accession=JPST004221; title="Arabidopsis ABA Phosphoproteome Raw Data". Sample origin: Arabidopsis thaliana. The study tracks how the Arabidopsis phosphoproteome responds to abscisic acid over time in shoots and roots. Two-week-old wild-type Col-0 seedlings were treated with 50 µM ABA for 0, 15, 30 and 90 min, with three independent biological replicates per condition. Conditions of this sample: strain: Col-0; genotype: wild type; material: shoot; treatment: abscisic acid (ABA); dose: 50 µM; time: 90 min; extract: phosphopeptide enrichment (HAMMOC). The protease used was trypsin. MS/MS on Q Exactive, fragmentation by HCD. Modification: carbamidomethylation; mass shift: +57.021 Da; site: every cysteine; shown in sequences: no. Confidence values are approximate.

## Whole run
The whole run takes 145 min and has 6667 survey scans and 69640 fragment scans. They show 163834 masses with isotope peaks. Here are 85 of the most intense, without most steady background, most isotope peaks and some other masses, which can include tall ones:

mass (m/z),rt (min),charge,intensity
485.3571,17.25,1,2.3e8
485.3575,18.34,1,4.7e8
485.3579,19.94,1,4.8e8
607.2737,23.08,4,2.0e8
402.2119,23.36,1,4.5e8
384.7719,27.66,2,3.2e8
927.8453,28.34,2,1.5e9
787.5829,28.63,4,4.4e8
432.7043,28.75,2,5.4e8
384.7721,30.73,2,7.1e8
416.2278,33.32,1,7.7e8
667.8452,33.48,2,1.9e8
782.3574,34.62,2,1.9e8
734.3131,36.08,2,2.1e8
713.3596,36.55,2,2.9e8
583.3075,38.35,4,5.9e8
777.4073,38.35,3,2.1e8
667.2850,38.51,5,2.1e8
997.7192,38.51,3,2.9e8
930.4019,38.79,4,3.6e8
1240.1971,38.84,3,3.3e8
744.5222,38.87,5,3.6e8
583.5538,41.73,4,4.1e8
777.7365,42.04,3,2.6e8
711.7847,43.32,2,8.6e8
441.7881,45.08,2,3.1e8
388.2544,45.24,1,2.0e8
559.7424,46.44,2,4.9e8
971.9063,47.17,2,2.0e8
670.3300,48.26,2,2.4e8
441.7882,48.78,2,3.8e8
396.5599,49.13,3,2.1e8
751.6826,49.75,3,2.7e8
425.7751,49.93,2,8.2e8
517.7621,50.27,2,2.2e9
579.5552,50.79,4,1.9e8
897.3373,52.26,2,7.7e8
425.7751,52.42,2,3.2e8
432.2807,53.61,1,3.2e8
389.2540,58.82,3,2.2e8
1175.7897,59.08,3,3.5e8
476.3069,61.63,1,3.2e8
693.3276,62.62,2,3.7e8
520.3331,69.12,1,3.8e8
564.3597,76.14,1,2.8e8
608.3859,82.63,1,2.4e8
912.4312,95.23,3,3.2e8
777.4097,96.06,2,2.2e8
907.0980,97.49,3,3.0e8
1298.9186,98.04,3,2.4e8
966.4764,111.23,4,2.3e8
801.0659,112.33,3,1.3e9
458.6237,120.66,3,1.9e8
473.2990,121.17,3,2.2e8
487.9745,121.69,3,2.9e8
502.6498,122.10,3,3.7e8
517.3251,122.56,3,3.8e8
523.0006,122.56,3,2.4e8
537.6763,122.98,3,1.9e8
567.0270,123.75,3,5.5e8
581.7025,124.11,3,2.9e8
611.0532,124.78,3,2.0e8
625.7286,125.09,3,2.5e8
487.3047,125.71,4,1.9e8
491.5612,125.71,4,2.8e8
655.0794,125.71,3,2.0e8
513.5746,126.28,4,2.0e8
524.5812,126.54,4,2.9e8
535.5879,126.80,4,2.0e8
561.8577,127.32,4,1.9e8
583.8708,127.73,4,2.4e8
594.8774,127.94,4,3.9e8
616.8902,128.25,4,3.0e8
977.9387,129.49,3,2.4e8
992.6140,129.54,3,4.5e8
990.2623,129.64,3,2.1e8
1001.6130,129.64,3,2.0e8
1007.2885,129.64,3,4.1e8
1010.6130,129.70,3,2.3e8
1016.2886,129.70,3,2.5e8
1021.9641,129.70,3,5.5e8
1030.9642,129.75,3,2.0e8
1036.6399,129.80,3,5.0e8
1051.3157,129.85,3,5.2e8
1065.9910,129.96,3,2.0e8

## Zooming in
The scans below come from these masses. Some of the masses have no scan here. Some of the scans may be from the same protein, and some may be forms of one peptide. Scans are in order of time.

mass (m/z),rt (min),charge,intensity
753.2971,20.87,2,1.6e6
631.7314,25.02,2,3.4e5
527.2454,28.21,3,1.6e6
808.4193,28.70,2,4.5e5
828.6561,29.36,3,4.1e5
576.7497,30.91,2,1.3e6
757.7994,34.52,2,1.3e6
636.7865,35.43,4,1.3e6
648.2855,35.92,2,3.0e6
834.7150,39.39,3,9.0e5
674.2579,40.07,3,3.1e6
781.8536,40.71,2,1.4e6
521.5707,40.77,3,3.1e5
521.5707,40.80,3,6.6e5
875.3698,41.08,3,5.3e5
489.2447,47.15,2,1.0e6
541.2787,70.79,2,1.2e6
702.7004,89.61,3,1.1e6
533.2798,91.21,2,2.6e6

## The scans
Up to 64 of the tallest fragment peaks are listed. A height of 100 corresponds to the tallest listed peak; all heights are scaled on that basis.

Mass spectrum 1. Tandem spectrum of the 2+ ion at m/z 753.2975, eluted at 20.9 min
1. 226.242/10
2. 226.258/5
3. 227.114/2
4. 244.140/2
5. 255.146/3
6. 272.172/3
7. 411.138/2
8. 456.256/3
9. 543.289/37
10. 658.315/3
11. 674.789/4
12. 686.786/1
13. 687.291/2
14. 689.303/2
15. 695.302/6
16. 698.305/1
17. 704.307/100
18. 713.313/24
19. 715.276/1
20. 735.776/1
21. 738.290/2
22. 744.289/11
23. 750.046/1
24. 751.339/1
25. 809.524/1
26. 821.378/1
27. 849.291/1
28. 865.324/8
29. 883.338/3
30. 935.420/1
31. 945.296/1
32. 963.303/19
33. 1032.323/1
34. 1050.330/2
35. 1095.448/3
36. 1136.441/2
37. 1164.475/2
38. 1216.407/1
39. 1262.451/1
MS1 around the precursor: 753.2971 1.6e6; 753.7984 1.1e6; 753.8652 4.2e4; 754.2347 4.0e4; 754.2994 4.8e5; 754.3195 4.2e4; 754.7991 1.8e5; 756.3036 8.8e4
Annotated peaks: 272.172 y(2) +PR; 456.256 y(4) +PS; 543.289 y(5) +S; 658.315 y(6) +D; 821.378 y(7) +Y; 935.420 y(8) +N; 1095.448 y(9) +C; 1262.451 y(10) +S[Phospho]; 244.140 b(2) +SR; 411.138 b(3) +S[Phospho]; 963.303 b(7); 1050.330 b(8) +S; 255.146 y(2)-NH3; 1164.475 y(10)-H3PO4; 227.114 b(2)-NH3; 865.324 b(7)-H3PO4; 945.296 b(7)-H2O; 1032.323 b(8)-H2O; 1136.441 b(10)-H3PO4; 1216.407 b(10)-H2O; 704.307 precursor-H3PO4^2; 744.289 precursor-H2O^2
Leading candidate: SRS[Phospho]CNYDSPSPR [99%]
Source protein: Phosphatidate phosphatase PAH2 (PAH2, Q9FMN2)

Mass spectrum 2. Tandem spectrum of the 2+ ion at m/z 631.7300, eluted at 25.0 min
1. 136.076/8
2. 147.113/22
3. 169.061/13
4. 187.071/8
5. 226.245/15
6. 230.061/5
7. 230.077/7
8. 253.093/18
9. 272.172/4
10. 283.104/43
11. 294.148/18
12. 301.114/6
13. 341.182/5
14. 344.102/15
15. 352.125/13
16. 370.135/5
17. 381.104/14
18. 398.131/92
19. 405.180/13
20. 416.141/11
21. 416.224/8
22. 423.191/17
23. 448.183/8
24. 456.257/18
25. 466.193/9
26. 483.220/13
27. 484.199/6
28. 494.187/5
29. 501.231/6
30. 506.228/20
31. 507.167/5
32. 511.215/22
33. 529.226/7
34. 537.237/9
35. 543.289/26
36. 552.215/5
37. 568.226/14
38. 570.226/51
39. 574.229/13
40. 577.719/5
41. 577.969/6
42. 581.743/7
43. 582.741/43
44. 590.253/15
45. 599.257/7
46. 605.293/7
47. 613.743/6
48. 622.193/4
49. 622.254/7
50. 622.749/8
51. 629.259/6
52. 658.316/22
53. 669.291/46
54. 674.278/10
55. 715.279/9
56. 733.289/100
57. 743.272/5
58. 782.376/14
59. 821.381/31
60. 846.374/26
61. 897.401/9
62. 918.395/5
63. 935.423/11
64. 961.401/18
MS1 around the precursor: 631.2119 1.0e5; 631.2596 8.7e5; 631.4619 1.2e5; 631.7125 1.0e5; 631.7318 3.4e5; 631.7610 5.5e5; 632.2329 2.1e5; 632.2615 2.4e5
Relative to scan 1, this peptide measures about 243.13 Da lighter. Shared peaks include scan 1's y(2), y(4), y(5), y(6), y(7) and y(8).
Annotated peaks: 272.172 y(2) +PR; 456.257 y(4) +PS; 543.289 y(5) +S; 658.316 y(6) +D; 821.381 y(7) +Y; 935.423 y(8) +N; 918.395 y(8)-NH3; 230.061 b(2)-H3PO4; 344.102 b(3)-H3PO4; 507.167 b(4)-H3PO4; 622.193 b(5)-H3PO4; 582.741 precursor-H3PO4^2; 136.076 Imm-Y
Leading candidate: S[Phospho]CNYDSPSPR [99%]
Source protein: Phosphatidate phosphatase PAH2 (PAH2, Q9FMN2)

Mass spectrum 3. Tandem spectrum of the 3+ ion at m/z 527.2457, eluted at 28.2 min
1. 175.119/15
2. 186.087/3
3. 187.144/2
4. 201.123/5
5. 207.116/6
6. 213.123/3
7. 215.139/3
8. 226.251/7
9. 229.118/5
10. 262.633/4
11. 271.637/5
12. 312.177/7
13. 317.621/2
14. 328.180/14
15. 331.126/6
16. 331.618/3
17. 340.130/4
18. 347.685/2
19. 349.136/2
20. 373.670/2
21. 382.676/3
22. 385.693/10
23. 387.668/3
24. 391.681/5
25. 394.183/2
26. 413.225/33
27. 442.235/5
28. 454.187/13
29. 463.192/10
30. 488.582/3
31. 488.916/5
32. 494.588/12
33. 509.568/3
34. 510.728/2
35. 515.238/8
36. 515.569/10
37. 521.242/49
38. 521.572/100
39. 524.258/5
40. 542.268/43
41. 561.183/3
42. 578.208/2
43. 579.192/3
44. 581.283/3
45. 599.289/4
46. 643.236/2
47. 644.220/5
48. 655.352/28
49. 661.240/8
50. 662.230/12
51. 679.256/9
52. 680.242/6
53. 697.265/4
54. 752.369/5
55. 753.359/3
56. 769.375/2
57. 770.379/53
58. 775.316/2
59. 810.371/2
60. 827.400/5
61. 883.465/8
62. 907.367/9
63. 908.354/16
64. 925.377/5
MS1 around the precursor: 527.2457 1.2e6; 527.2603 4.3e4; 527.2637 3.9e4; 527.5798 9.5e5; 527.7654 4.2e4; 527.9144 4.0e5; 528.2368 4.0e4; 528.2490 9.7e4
Annotated peaks: 175.119 y(1) +R; 312.177 y(2) +H; 413.225 y(3) +T; 207.116 y(3)^2; 542.268 y(4) +E; 271.637 y(4)^2; 655.352 y(5) +L; 328.180 y(5)^2; 770.379 y(6) +D; 385.693 y(6)^2; 883.465 y(7) +L; 442.235 y(7)^2; 697.265 b(6); 349.136 b(6)^2; 925.377 b(8) +LD; 463.192 b(8)^2; 524.258 y(4)-H2O; 262.633 y(4)-H2O^2; 752.369 y(6)-H2O; 753.359 y(6)-NH3; 578.208 b(5)-H2O; 579.192 b(5)-NH3; 599.289 b(6)-H3PO4; 679.256 b(6)-H2O; 680.242 b(6)-NH3; 340.130 b(6)-H2O^2; 827.400 b(8)-H3PO4; 907.367 b(8)-H2O; 908.354 b(8)-NH3; 454.187 b(8)-H2O^2; 510.728 b(9)-H2O^2; 494.588 precursor-H3PO4^3; 521.242 precursor-H2O^3; 521.572 precursor-NH3^3; 187.144 TL-CO internal; 201.123 LD-CO internal; 215.139 TL internal; 229.118 LD internal
Leading candidate: QRS[Phospho]GSTLDLETHR [90%] or QRSGS[Phospho]TLDLETHR [10%]
The doubt is over which residue is modified.
Source protein: hypothetical protein (At1g27850, A0A7G2DTM2)

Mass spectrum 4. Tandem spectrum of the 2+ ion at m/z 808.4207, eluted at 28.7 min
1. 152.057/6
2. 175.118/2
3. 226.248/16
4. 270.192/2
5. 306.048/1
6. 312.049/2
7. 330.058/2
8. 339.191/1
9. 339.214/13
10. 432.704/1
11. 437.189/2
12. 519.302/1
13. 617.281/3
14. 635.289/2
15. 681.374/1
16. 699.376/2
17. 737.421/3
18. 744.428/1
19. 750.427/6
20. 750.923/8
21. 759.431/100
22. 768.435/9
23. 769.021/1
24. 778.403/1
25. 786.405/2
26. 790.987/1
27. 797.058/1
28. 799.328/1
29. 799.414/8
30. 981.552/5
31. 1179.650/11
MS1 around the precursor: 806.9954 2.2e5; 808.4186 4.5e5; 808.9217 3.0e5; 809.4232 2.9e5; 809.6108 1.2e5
Annotated peaks: 175.118 y(1) +R; 699.376 y(7); 981.552 y(10) +PGK; 1179.650 y(12) +PT; 270.192 b(2) +RI; 437.189 b(3) +S[Phospho]; 635.289 b(5) +PT; 339.214 b(3)-H3PO4; 617.281 b(5)-H2O; 759.431 precursor-H3PO4^2; 799.414 precursor-H2O^2
Leading candidate: RIS[Phospho]PTPGKPSGPVSR [90%]
Source protein: hypothetical protein (At1g27850, A0A7G2DTM2)

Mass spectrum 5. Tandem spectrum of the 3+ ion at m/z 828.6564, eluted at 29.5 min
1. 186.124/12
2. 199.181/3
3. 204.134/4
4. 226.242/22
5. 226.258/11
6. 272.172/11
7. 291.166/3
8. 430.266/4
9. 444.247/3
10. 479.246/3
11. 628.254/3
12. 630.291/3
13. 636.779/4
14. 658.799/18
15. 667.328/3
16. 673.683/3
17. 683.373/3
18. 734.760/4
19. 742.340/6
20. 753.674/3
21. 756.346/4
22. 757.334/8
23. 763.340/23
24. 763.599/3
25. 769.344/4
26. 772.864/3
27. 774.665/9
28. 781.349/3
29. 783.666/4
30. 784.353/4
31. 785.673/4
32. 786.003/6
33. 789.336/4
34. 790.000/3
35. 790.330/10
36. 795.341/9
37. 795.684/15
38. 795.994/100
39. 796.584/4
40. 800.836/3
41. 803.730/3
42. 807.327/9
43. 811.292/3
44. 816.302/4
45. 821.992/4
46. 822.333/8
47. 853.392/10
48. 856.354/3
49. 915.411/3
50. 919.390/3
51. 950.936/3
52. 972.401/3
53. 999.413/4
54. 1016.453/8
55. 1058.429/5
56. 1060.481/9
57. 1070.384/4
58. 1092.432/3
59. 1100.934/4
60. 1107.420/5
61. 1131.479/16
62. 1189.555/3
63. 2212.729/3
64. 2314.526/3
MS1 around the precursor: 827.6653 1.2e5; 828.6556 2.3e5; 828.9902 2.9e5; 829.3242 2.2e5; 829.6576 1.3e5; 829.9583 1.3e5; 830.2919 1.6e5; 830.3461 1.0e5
Annotated peaks: 204.134 y(2) +GK; 291.166 y(3) +S; 479.246 y(5) +ST; 667.328 y(7) +ST; 853.392 y(9) +GE; 1016.453 y(10) +Y; 1131.479 y(11) +D; 630.291 y(12)^2 +K; 658.799 y(13)^2 +G; 772.864 y(15)^2 +LD; 856.354 y(16)^2 +S[Phospho]; 186.124 b(2) +GK; 734.760 b(13)^2; 915.411 y(18)-H3PO4^2; 1100.934 y(21)-H3PO4^2; 1070.384 b(10)-H3PO4; 628.254 b(12)-H3PO4^2; 795.994 precursor-H3PO4^3; 807.327 precursor-CH4SO^3
Leading candidate: GKGM[Oxidation]S[Phospho]SES[Phospho]LDGKDYGESTSTSGK [75%] or GKGM[Oxidation]SS[Phospho]ES[Phospho]LDGKDYGESTSTSGK [10%] or GKGM[Oxidation]S[Phospho]S[Phospho]ESLDGKDYGESTSTSGK [10%]
The doubt is over which residue is modified.
Source protein: Phosphatidate phosphatase PAH2 (PAH2, Q9FMN2)

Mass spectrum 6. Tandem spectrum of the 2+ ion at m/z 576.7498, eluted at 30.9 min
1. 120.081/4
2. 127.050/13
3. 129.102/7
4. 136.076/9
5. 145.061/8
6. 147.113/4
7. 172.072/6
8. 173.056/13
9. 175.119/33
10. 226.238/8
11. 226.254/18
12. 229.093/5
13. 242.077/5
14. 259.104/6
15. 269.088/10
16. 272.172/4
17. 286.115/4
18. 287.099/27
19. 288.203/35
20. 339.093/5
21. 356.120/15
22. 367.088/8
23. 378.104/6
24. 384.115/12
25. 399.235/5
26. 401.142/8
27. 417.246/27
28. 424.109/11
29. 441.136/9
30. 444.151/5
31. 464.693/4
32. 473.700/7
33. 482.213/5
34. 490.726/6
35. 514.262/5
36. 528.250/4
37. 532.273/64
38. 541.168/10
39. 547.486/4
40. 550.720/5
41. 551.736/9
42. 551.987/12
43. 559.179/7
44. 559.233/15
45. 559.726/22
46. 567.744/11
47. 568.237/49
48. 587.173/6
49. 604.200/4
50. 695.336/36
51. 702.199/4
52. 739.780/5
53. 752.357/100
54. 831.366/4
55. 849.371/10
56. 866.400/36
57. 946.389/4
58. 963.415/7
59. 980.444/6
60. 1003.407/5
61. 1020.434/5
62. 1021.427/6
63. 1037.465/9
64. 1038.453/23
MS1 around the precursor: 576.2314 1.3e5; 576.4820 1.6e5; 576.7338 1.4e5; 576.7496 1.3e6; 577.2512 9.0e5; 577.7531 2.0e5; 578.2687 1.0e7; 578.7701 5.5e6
Annotated peaks: 175.119 y(1) +R; 288.203 y(2) +I; 417.246 y(3) +E; 532.273 y(4) +D; 695.336 y(5) +Y; 752.357 y(6) +G; 866.400 y(7) +N; 980.444 y(8) +N; 490.726 y(8)^2; 1037.465 y(9) +G; 173.056 b(2) +N[Deamidated]G; 287.099 b(3) +N; 401.142 b(4) +N; 399.235 y(3)-H2O; 514.262 y(4)-H2O; 849.371 y(7)-NH3; 963.415 y(8)-NH3; 482.213 y(8)-NH3^2; 1020.434 y(9)-NH3; 269.088 b(3)-H2O; 384.115 b(4)-NH3; 441.136 b(5)-NH3; 604.200 b(6)-NH3; 145.061 a(2); 259.104 a(3); 567.744 precursor-H2O^2; 568.237 precursor-NH3^2; 172.072 GN internal; 229.093 NN internal; 286.115 GNN internal; 136.076 Imm-Y
Leading candidate: N[Deamidated]GNNGYDEIR [95%]
Source protein: Transketolase-2, chloroplastic (TKL-2, F4IW47)

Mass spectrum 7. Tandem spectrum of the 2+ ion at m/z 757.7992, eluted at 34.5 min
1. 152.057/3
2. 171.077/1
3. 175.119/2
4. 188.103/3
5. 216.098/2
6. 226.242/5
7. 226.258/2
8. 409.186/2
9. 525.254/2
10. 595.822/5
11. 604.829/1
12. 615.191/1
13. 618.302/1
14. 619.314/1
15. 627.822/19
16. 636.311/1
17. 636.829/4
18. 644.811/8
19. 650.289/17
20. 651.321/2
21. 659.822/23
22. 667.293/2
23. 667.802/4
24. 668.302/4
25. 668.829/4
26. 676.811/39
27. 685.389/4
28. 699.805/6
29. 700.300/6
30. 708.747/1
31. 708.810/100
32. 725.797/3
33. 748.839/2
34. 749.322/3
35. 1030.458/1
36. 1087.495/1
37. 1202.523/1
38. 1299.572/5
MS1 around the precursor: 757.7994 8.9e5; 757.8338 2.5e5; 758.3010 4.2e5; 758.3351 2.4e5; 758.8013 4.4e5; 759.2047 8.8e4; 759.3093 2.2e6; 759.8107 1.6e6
Annotated peaks: none
Leading candidate: unknown

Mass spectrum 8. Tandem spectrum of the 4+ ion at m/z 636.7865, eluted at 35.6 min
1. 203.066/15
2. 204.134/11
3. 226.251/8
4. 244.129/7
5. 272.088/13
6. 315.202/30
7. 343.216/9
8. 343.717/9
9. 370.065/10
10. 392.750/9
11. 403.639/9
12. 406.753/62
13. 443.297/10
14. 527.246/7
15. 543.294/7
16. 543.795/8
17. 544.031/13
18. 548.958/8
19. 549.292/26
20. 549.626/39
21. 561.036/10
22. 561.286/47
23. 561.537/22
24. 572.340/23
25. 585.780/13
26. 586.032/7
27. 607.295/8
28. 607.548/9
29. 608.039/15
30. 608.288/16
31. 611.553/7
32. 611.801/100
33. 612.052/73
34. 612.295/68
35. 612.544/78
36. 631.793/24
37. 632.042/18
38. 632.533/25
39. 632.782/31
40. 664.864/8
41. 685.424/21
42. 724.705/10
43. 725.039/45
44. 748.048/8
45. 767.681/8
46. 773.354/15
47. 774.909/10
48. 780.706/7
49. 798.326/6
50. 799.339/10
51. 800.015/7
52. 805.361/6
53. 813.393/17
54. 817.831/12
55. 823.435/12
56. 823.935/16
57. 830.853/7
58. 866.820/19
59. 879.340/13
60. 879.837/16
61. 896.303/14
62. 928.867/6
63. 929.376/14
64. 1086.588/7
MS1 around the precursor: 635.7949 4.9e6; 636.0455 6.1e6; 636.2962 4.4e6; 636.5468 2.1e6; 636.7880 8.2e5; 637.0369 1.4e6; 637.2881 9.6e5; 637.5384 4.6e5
Annotated peaks: 204.134 y(2) +GK; 406.753 y(7)^2; 813.393 y(14)^2; 244.129 b(2) +KD; 403.639 b(6)^2; 866.820 b(14)^2; 800.015 b(20)^3; 817.831 b(14)-H3PO4^2; 612.295 precursor-H3PO4^4; 632.533 precursor-NH3^4; 612.544 precursor-H3PO4^4 13C; 632.782 precursor-NH3^4 13C
Leading candidate: KDS[Phospho]EEHLSSHEEEDERPLIGK [90%]
Source protein: EamA domain-containing protein (At4g32140, A0A654FUV1)

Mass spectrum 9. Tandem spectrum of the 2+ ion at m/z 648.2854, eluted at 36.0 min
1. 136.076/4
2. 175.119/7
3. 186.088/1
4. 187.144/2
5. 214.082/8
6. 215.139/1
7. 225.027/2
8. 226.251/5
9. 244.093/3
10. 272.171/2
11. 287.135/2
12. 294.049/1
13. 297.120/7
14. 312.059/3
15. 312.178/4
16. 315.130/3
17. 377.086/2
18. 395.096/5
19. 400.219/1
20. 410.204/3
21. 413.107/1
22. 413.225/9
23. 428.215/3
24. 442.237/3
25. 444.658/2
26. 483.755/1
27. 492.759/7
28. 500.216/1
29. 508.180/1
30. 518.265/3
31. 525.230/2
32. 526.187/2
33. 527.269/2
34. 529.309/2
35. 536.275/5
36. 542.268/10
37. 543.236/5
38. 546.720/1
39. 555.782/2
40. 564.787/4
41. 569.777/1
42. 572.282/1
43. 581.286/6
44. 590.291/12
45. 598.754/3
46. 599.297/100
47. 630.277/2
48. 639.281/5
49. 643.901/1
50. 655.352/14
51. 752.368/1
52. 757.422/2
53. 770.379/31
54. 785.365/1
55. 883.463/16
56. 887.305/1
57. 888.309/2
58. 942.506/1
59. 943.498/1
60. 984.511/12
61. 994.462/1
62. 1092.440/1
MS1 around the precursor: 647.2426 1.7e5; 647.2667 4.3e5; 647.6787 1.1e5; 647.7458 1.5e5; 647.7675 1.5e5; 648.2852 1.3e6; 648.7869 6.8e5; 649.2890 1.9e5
Relative to scan 3, this peptide measures about 284.16 Da lighter. The peaks in common include that scan's y(1), y(2), y(3), y(4), y(5), y(6), y(7) and y(7)^2. Moved by the same mass: that scan's b(6) to 413.107 (b(4) here).
Annotated peaks: 175.119 y(1) +R; 312.178 y(2) +H; 413.225 y(3) +T; 542.268 y(4) +E; 655.352 y(5) +L; 770.379 y(6) +D; 883.463 y(7) +L; 442.237 y(7)^2; 984.511 y(8) +T; 492.759 y(8)^2; 536.275 y(9)^2 +S; 564.787 y(10)^2 +G; 225.027 b(2) +S[Phospho]G; 312.059 b(3) +S; 413.107 b(4) +T; 526.187 b(5) +L; 752.368 y(6)-H2O; 483.755 y(8)-H2O^2; 527.269 y(9)-H2O^2; 555.782 y(10)-H2O^2; 214.082 b(3)-H3PO4; 294.049 b(3)-H2O; 315.130 b(4)-H3PO4; 395.096 b(4)-H2O; 428.215 b(5)-H3PO4; 508.180 b(5)-H2O; 543.236 b(6)-H3PO4; 785.365 b(8)-H3PO4; 599.297 precursor-H3PO4^2; 639.281 precursor-H2O^2; 187.144 TL-CO internal; 215.139 TL internal
Leading candidate: S[Phospho]GSTLDLETHR [65%] or SGS[Phospho]TLDLETHR [30%]
The doubt is over which residue is modified.
Source protein: hypothetical protein (At1g27850, A0A7G2DTM2)

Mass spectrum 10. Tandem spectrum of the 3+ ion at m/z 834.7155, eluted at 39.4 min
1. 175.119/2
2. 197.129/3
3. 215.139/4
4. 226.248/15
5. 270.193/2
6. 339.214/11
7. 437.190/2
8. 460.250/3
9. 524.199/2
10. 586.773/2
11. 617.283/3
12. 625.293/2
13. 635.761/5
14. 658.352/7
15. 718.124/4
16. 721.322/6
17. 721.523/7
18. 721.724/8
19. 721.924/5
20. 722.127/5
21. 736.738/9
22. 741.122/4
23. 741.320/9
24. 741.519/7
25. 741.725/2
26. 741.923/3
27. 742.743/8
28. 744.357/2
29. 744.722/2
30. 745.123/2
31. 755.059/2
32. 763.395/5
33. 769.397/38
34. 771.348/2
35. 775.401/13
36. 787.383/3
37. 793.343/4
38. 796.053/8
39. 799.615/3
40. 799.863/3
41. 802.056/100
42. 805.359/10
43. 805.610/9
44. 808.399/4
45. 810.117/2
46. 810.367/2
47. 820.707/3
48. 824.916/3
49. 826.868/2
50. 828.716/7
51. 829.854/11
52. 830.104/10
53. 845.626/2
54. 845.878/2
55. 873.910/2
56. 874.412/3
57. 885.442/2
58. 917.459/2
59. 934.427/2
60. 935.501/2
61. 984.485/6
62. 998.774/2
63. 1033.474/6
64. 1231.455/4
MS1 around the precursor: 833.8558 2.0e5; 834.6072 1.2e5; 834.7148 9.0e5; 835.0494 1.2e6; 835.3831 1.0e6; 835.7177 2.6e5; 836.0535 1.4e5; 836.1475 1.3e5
Annotated peaks: 175.119 y(1) +R; 460.250 y(4) +PTS; 658.352 y(6) +PT; 793.343 y(14)^2; 934.427 y(17)^2 +PGK; 1033.474 y(19)^2 +PT; 270.193 b(2) +RI; 437.190 b(3) +S[Phospho]; 917.459 b(8); 744.357 y(14)-H3PO4^2; 808.399 y(15)-H3PO4^2; 885.442 y(17)-H3PO4^2; 984.485 y(19)-H3PO4^2; 339.214 b(3)-H3PO4; 617.283 b(5)-H2O; 771.348 b(7)-H2O; 873.910 b(16)-H3PO4^2; 802.056 precursor-H3PO4^3; 828.716 precursor-H2O^3; 197.129 PV internal; 874.412 b(16)-H3PO4^2 13C
Leading candidate: RIS[Phospho]PTPGKPSGPVS[Phospho]RS[Phospho]PTPTSR [45%] or RIS[Phospho]PTPGKPS[Phospho]GPVSRS[Phospho]PTPTSR [40%] or RIS[Phospho]PTPGKPS[Phospho]GPVS[Phospho]RSPTPTSR [5%]
The doubt is over which residue is modified.
Source protein: hypothetical protein (At1g27850, A0A7G2DTM2)

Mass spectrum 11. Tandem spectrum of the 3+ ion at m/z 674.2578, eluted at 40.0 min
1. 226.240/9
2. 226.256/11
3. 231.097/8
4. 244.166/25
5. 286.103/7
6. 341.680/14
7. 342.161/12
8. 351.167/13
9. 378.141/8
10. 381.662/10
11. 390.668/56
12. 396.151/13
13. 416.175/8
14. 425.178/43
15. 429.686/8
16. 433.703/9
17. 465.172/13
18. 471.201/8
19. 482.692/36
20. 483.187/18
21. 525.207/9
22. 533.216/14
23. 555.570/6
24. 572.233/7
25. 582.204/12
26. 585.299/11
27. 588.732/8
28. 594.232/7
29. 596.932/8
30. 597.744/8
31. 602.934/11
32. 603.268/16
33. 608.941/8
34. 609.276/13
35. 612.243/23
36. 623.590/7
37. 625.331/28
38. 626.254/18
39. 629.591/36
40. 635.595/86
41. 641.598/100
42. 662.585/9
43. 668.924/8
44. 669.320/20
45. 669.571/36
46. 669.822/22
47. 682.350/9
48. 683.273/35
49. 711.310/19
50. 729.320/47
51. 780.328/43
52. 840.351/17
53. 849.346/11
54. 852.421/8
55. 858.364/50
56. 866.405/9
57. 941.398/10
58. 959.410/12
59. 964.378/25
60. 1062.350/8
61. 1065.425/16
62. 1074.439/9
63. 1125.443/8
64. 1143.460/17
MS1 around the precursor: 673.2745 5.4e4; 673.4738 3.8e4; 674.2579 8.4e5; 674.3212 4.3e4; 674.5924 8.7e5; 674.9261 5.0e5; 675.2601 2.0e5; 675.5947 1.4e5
Annotated peaks: 244.166 y(2) +PK; 525.207 y(4) +NS[Phospho]; 626.254 y(5) +T; 683.273 y(6) +G; 780.328 y(7) +P; 390.668 y(7)^2; 1062.350 y(9) +DS[Phospho]; 582.204 y(10)^2 +T; 396.151 b(3) +EEH; 483.187 b(4) +S; 729.320 b(6) +FV; 858.364 b(7) +E; 429.686 b(7)^2; 959.410 b(8) +T; 1074.439 b(9) +D; 585.299 y(6)-H3PO4; 682.350 y(7)-H3PO4; 341.680 y(7)-H3PO4^2; 381.662 y(7)-H2O^2; 849.346 y(8)-H3PO4; 425.178 y(8)-H3PO4^2; 964.378 y(9)-H3PO4; 482.692 y(9)-H3PO4^2; 1065.425 y(10)-H3PO4; 533.216 y(10)-H3PO4^2; 378.141 b(3)-H2O; 465.172 b(4)-H2O; 612.243 b(5)-H2O; 711.310 b(6)-H2O; 840.351 b(7)-H2O; 941.398 b(8)-H2O; 471.201 b(8)-H2O^2; 1143.460 b(10)-H3PO4; 572.233 b(10)-H3PO4^2; 231.097 a(2); 641.598 precursor-H3PO4^3
Leading candidate: EEHSFVETDS[Phospho]PGTNS[Phospho]PK [98%]
Source protein: hypothetical protein (At1g27850, A0A7G2DTM2)

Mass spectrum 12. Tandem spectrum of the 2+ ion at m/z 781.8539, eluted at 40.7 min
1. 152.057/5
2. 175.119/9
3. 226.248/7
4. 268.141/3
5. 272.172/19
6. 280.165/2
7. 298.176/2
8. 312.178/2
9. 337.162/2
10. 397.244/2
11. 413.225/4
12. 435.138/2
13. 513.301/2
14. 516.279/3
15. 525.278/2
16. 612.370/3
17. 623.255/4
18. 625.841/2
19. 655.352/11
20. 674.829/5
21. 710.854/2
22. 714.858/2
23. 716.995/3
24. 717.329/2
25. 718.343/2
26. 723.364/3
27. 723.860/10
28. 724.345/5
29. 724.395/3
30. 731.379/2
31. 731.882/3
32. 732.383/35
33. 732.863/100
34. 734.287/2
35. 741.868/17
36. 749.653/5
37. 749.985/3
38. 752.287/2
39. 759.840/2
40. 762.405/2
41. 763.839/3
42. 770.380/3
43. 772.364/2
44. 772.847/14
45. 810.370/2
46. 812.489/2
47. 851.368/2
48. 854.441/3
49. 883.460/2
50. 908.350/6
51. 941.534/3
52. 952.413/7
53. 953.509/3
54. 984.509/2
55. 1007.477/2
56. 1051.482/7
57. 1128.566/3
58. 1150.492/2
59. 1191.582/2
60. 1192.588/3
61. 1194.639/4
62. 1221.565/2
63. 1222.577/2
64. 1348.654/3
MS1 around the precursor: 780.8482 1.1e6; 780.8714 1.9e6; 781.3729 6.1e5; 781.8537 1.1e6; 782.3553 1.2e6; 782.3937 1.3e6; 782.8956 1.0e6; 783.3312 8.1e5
Against scan 3, the neutral mass is about 17.02 Da lighter. Shared peaks include that scan's y(1), y(2), y(3), y(5), y(6) and y(7). Shifted by that mass: scan 3's b(8) to 908.350.
Annotated peaks: 175.119 y(1) +R; 312.178 y(2) +H; 413.225 y(3) +T; 655.352 y(5) +LE; 770.380 y(6) +D; 883.460 y(7) +L; 984.509 y(8) +T; 1128.566 y(10) +GS; 268.141 b(2) +[Gln->pyro-Glu]-QR; 435.138 b(3) +S[Phospho]; 908.350 b(8); 717.329 y(12)-H2O^2; 337.162 b(3)-H3PO4; 810.370 b(8)-H3PO4; 732.863 precursor-H3PO4^2; 772.847 precursor-H2O^2
Leading candidate: [Gln->pyro-Glu]-QRS[Phospho]GSTLDLETHR [99%]
Source protein: hypothetical protein (At1g27850, A0A7G2DTM2)

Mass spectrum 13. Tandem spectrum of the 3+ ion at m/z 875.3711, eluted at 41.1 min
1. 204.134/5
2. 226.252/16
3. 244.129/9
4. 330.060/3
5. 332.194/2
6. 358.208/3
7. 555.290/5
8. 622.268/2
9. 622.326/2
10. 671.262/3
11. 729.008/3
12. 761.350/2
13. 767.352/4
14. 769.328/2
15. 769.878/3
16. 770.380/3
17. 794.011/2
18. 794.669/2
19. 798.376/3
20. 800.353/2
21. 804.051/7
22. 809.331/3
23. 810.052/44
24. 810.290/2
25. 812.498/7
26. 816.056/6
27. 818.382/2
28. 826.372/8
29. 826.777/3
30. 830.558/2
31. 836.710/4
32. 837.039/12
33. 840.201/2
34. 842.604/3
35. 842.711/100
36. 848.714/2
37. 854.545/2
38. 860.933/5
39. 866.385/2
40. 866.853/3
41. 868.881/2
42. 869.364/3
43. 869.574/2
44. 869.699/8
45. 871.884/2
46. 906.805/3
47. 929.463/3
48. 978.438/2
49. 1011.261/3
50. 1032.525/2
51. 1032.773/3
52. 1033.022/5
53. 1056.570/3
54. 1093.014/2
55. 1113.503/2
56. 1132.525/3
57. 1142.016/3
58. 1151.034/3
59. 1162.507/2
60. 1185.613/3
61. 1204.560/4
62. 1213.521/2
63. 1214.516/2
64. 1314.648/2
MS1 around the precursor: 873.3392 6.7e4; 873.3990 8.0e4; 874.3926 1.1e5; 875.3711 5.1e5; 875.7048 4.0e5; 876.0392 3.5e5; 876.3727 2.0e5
Against scan 8, the neutral mass is about 79.97 Da heavier. The peaks in common include that scan's b(2) and y(2). Shifted by that mass, divided by the ion's charge: that scan's b(14)^2 to 906.805.
Annotated peaks: 204.134 y(2) +GK; 812.498 y(7); 1056.570 y(9) +ED; 1185.613 y(10) +E; 1314.648 y(11) +E; 769.878 y(13)^2 +SH; 978.438 y(16)^2 +HLS[Phospho]; 244.129 b(2) +KD; 906.805 b(14)^2; 860.933 y(15)-H3PO4^2; 929.463 y(16)-H3PO4^2; 671.262 b(11)-H3PO4^2; 842.711 precursor-H3PO4^3; 869.364 precursor-H2O^3; 869.699 precursor-NH3^3; 770.380 y(13)^2 13C
Leading candidate: KDS[Phospho]EEHLS[Phospho]SHEEEDERPLIGK [80%] or KDS[Phospho]EEHLSS[Phospho]HEEEDERPLIGK [10%]
The doubt is over which residue is modified.
Source protein: EamA domain-containing protein (At4g32140, A0A654FUV1)

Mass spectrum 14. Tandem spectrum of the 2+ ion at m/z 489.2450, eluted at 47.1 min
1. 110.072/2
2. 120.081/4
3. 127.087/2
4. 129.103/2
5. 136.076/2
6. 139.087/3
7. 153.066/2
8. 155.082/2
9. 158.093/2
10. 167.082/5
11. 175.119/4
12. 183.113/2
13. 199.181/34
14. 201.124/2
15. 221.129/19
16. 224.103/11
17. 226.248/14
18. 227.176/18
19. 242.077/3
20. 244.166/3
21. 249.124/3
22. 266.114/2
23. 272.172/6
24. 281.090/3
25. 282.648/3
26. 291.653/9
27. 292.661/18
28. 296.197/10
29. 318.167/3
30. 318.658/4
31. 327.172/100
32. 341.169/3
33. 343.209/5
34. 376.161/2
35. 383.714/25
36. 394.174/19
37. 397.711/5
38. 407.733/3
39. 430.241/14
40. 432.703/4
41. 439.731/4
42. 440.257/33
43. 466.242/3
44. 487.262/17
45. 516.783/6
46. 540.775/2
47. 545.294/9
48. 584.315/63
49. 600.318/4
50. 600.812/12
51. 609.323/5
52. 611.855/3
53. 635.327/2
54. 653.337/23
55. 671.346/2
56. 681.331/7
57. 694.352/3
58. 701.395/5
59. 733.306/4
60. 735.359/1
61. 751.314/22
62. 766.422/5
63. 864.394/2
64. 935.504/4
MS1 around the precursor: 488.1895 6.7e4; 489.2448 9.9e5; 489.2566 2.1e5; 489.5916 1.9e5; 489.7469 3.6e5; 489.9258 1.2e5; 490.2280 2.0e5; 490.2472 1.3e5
Annotated peaks: 175.119 y(1) +R; 272.172 y(2) +P; 343.209 y(3) +A; 430.241 y(4) +S; 487.262 y(5) +G; 584.315 y(6) +P; 292.661 y(6)^2; 751.314 y(7) +S[Phospho]; 376.161 y(7)^2; 864.394 y(8) +L; 432.703 y(8)^2; 227.176 b(2) +LL; 394.174 b(3) +S[Phospho]; 158.093 y(1)-NH3; 653.337 y(7)-H3PO4; 733.306 y(7)-H2O; 327.172 y(7)-H3PO4^2; 766.422 y(8)-H3PO4; 383.714 y(8)-H3PO4^2; 296.197 b(3)-H3PO4; 199.181 a(2); 440.257 precursor-H3PO4^2; 127.087 PG-CO internal; 155.082 PG internal; 281.090 LS[Phospho] internal
Leading candidate: LLS[Phospho]PGSAPR [99%]
Source protein: hypothetical protein (At1g27850, A0A7G2DTM2)

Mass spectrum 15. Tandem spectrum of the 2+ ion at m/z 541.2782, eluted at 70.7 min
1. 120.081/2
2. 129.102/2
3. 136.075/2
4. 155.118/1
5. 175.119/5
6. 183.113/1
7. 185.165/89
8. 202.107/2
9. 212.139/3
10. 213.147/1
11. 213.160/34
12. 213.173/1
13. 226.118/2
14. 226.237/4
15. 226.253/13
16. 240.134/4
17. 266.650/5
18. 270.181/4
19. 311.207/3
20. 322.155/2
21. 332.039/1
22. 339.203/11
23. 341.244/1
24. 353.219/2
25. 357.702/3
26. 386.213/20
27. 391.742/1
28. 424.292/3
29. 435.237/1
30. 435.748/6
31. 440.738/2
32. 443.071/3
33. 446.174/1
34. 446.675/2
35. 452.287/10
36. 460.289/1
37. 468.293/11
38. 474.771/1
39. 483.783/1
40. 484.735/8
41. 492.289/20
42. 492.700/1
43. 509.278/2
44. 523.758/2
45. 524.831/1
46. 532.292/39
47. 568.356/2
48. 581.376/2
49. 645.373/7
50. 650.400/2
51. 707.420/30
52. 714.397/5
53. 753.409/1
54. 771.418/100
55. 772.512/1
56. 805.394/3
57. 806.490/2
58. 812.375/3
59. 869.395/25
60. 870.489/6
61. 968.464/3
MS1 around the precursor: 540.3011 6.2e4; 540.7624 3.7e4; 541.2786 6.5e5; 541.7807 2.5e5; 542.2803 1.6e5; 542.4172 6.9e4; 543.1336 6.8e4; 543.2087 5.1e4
Annotated peaks: 175.119 y(1) +R; 322.155 y(2) +M[Oxidation]; 435.237 y(3) +I; 532.292 y(4) +P; 266.650 y(4)^2; 645.373 y(5) +L; 812.375 y(6) +S[Phospho]; 869.395 y(7) +G; 968.464 y(8) +V; 484.735 y(8)^2; 213.160 b(2) +LV; 270.181 b(3) +G; 468.293 y(4)-CH4SO; 581.376 y(5)-CH4SO; 714.397 y(6)-H3PO4; 357.702 y(6)-H3PO4^2; 771.418 y(7)-H3PO4; 805.394 y(7)-CH4SO; 386.213 y(7)-H3PO4^2; 870.489 y(8)-H3PO4; 435.748 y(8)-H3PO4^2; 339.203 b(4)-H3PO4; 452.287 b(5)-H3PO4; 185.165 a(2); 492.289 precursor-H3PO4^2; 509.278 precursor-CH4SO^2
Leading candidate: LVGS[Phospho]LPIM[Oxidation]R [99%]
Source protein: Phosphatidate phosphatase PAH2 (PAH2, Q9FMN2)

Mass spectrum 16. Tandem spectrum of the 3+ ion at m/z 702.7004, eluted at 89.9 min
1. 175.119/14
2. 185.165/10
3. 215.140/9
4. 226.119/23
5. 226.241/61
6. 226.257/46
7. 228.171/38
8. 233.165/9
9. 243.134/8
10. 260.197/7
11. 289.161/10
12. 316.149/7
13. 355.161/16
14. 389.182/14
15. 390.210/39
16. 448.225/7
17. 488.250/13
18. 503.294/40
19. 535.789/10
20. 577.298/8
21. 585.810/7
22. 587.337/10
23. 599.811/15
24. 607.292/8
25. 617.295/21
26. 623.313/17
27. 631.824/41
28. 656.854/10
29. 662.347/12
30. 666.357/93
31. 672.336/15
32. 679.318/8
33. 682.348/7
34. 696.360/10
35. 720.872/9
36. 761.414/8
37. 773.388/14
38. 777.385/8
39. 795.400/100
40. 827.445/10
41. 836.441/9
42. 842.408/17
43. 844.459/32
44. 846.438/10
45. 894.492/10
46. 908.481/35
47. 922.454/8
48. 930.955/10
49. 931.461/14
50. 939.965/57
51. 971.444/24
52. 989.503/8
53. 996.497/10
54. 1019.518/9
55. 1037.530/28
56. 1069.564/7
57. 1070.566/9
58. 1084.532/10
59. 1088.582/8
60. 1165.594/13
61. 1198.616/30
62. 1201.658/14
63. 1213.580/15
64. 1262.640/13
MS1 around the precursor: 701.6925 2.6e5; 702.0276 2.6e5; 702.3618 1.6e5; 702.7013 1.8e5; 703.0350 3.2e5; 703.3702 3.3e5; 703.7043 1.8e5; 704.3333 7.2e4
Annotated peaks: none
Leading candidate: no reliable match

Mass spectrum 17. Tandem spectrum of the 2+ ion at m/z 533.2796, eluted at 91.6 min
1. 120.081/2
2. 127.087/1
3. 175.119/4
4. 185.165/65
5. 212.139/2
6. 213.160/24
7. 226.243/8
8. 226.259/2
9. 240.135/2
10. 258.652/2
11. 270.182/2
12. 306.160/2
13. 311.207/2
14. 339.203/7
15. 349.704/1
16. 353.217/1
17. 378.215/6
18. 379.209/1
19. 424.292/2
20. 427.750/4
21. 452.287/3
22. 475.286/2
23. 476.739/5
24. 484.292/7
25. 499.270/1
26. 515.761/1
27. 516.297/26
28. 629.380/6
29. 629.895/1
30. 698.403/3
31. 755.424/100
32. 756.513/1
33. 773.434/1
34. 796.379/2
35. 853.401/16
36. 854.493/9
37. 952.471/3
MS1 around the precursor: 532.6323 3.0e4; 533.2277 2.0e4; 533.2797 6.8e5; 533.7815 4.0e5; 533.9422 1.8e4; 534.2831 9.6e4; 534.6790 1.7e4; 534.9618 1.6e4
Compared with scan 15, the neutral mass is about 16.00 Da lighter. The peaks in common include scan 15's b(2), b(3) and y(1). Shifted by that mass, divided by the ion's charge: scan 15's y(2) to 306.160, y(4) to 516.297, y(4)^2 to 258.652, y(5) to 629.380, y(6) to 796.379.
Annotated peaks: 175.119 y(1) +R; 306.160 y(2) +M; 516.297 y(4) +PI; 258.652 y(4)^2; 629.380 y(5) +L; 796.379 y(6) +S[Phospho]; 853.401 y(7) +G; 952.471 y(8) +V; 476.739 y(8)^2; 213.160 b(2) +LV; 270.182 b(3) +G; 499.270 y(4)-NH3; 698.403 y(6)-H3PO4; 349.704 y(6)-H3PO4^2; 755.424 y(7)-H3PO4; 378.215 y(7)-H3PO4^2; 854.493 y(8)-H3PO4; 427.750 y(8)-H3PO4^2; 339.203 b(4)-H3PO4; 452.287 b(5)-H3PO4; 185.165 a(2); 484.292 precursor-H3PO4^2
Leading candidate: LVGS[Phospho]LPIMR [99%]
Source protein: Phosphatidate phosphatase PAH2 (PAH2, Q9FMN2)

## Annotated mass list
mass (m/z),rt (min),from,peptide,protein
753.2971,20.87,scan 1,SRS[Phospho]CNYDSPSPR,PAH2
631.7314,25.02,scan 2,S[Phospho]CNYDSPSPR,PAH2
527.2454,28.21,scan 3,QRS[Phospho]GSTLDLETHR (site uncertain),hypothetical protein (A0A7G2DTM2)
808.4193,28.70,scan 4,RIS[Phospho]PTPGKPSGPVSR,hypothetical protein (A0A7G2DTM2)
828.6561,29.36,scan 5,GKGM[Oxidation]S[Phospho]SES[Phospho]LDGKDYGESTSTSGK (site uncertain),PAH2
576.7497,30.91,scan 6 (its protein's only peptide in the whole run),N[Deamidated]GNNGYDEIR,TKL-2 (rests on one peptide)
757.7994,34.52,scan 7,not assigned,-
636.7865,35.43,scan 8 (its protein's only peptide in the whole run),KDS[Phospho]EEHLSSHEEEDERPLIGK,EamA domain-containing protein (A0A654FUV1) (rests on one peptide)
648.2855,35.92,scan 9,S[Phospho]GSTLDLETHR (site uncertain),hypothetical protein (A0A7G2DTM2)
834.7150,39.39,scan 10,RIS[Phospho]PTPGKPSGPVS[Phospho]RS[Phospho]PTPTSR (site uncertain),hypothetical protein (A0A7G2DTM2)
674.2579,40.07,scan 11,EEHSFVETDS[Phospho]PGTNS[Phospho]PK,hypothetical protein (A0A7G2DTM2)
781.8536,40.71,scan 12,[Gln->pyro-Glu]-QRS[Phospho]GSTLDLETHR,hypothetical protein (A0A7G2DTM2)
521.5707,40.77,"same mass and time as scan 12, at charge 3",[Gln->pyro-Glu]-QRS[Phospho]GSTLDLETHR,hypothetical protein (A0A7G2DTM2)
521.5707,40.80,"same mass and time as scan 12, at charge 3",[Gln->pyro-Glu]-QRS[Phospho]GSTLDLETHR,hypothetical protein (A0A7G2DTM2)
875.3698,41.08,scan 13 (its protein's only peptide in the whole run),KDS[Phospho]EEHLS[Phospho]SHEEEDERPLIGK (site uncertain),EamA domain-containing protein (A0A654FUV1) (rests on one peptide)
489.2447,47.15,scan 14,LLS[Phospho]PGSAPR,hypothetical protein (A0A7G2DTM2)
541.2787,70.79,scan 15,LVGS[Phospho]LPIM[Oxidation]R,PAH2
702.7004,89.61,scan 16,not assigned,-
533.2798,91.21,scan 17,LVGS[Phospho]LPIMR,PAH2

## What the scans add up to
- Scans 1, 2, 5, 15 and 17: 4 peptides of Phosphatidate phosphatase PAH2 (PAH2, Q9FMN2). These scans cover residues 130-141, 195-217 and 467-475 of its 930 residues.
- Scans 3, 4, 9, 10, 11, 12 and 14: 6 peptides of hypothetical protein (At1g27850, A0A7G2DTM2). These scans cover residues 190-211, 363-371, 569-585 and 767-779 of its 1148 residues.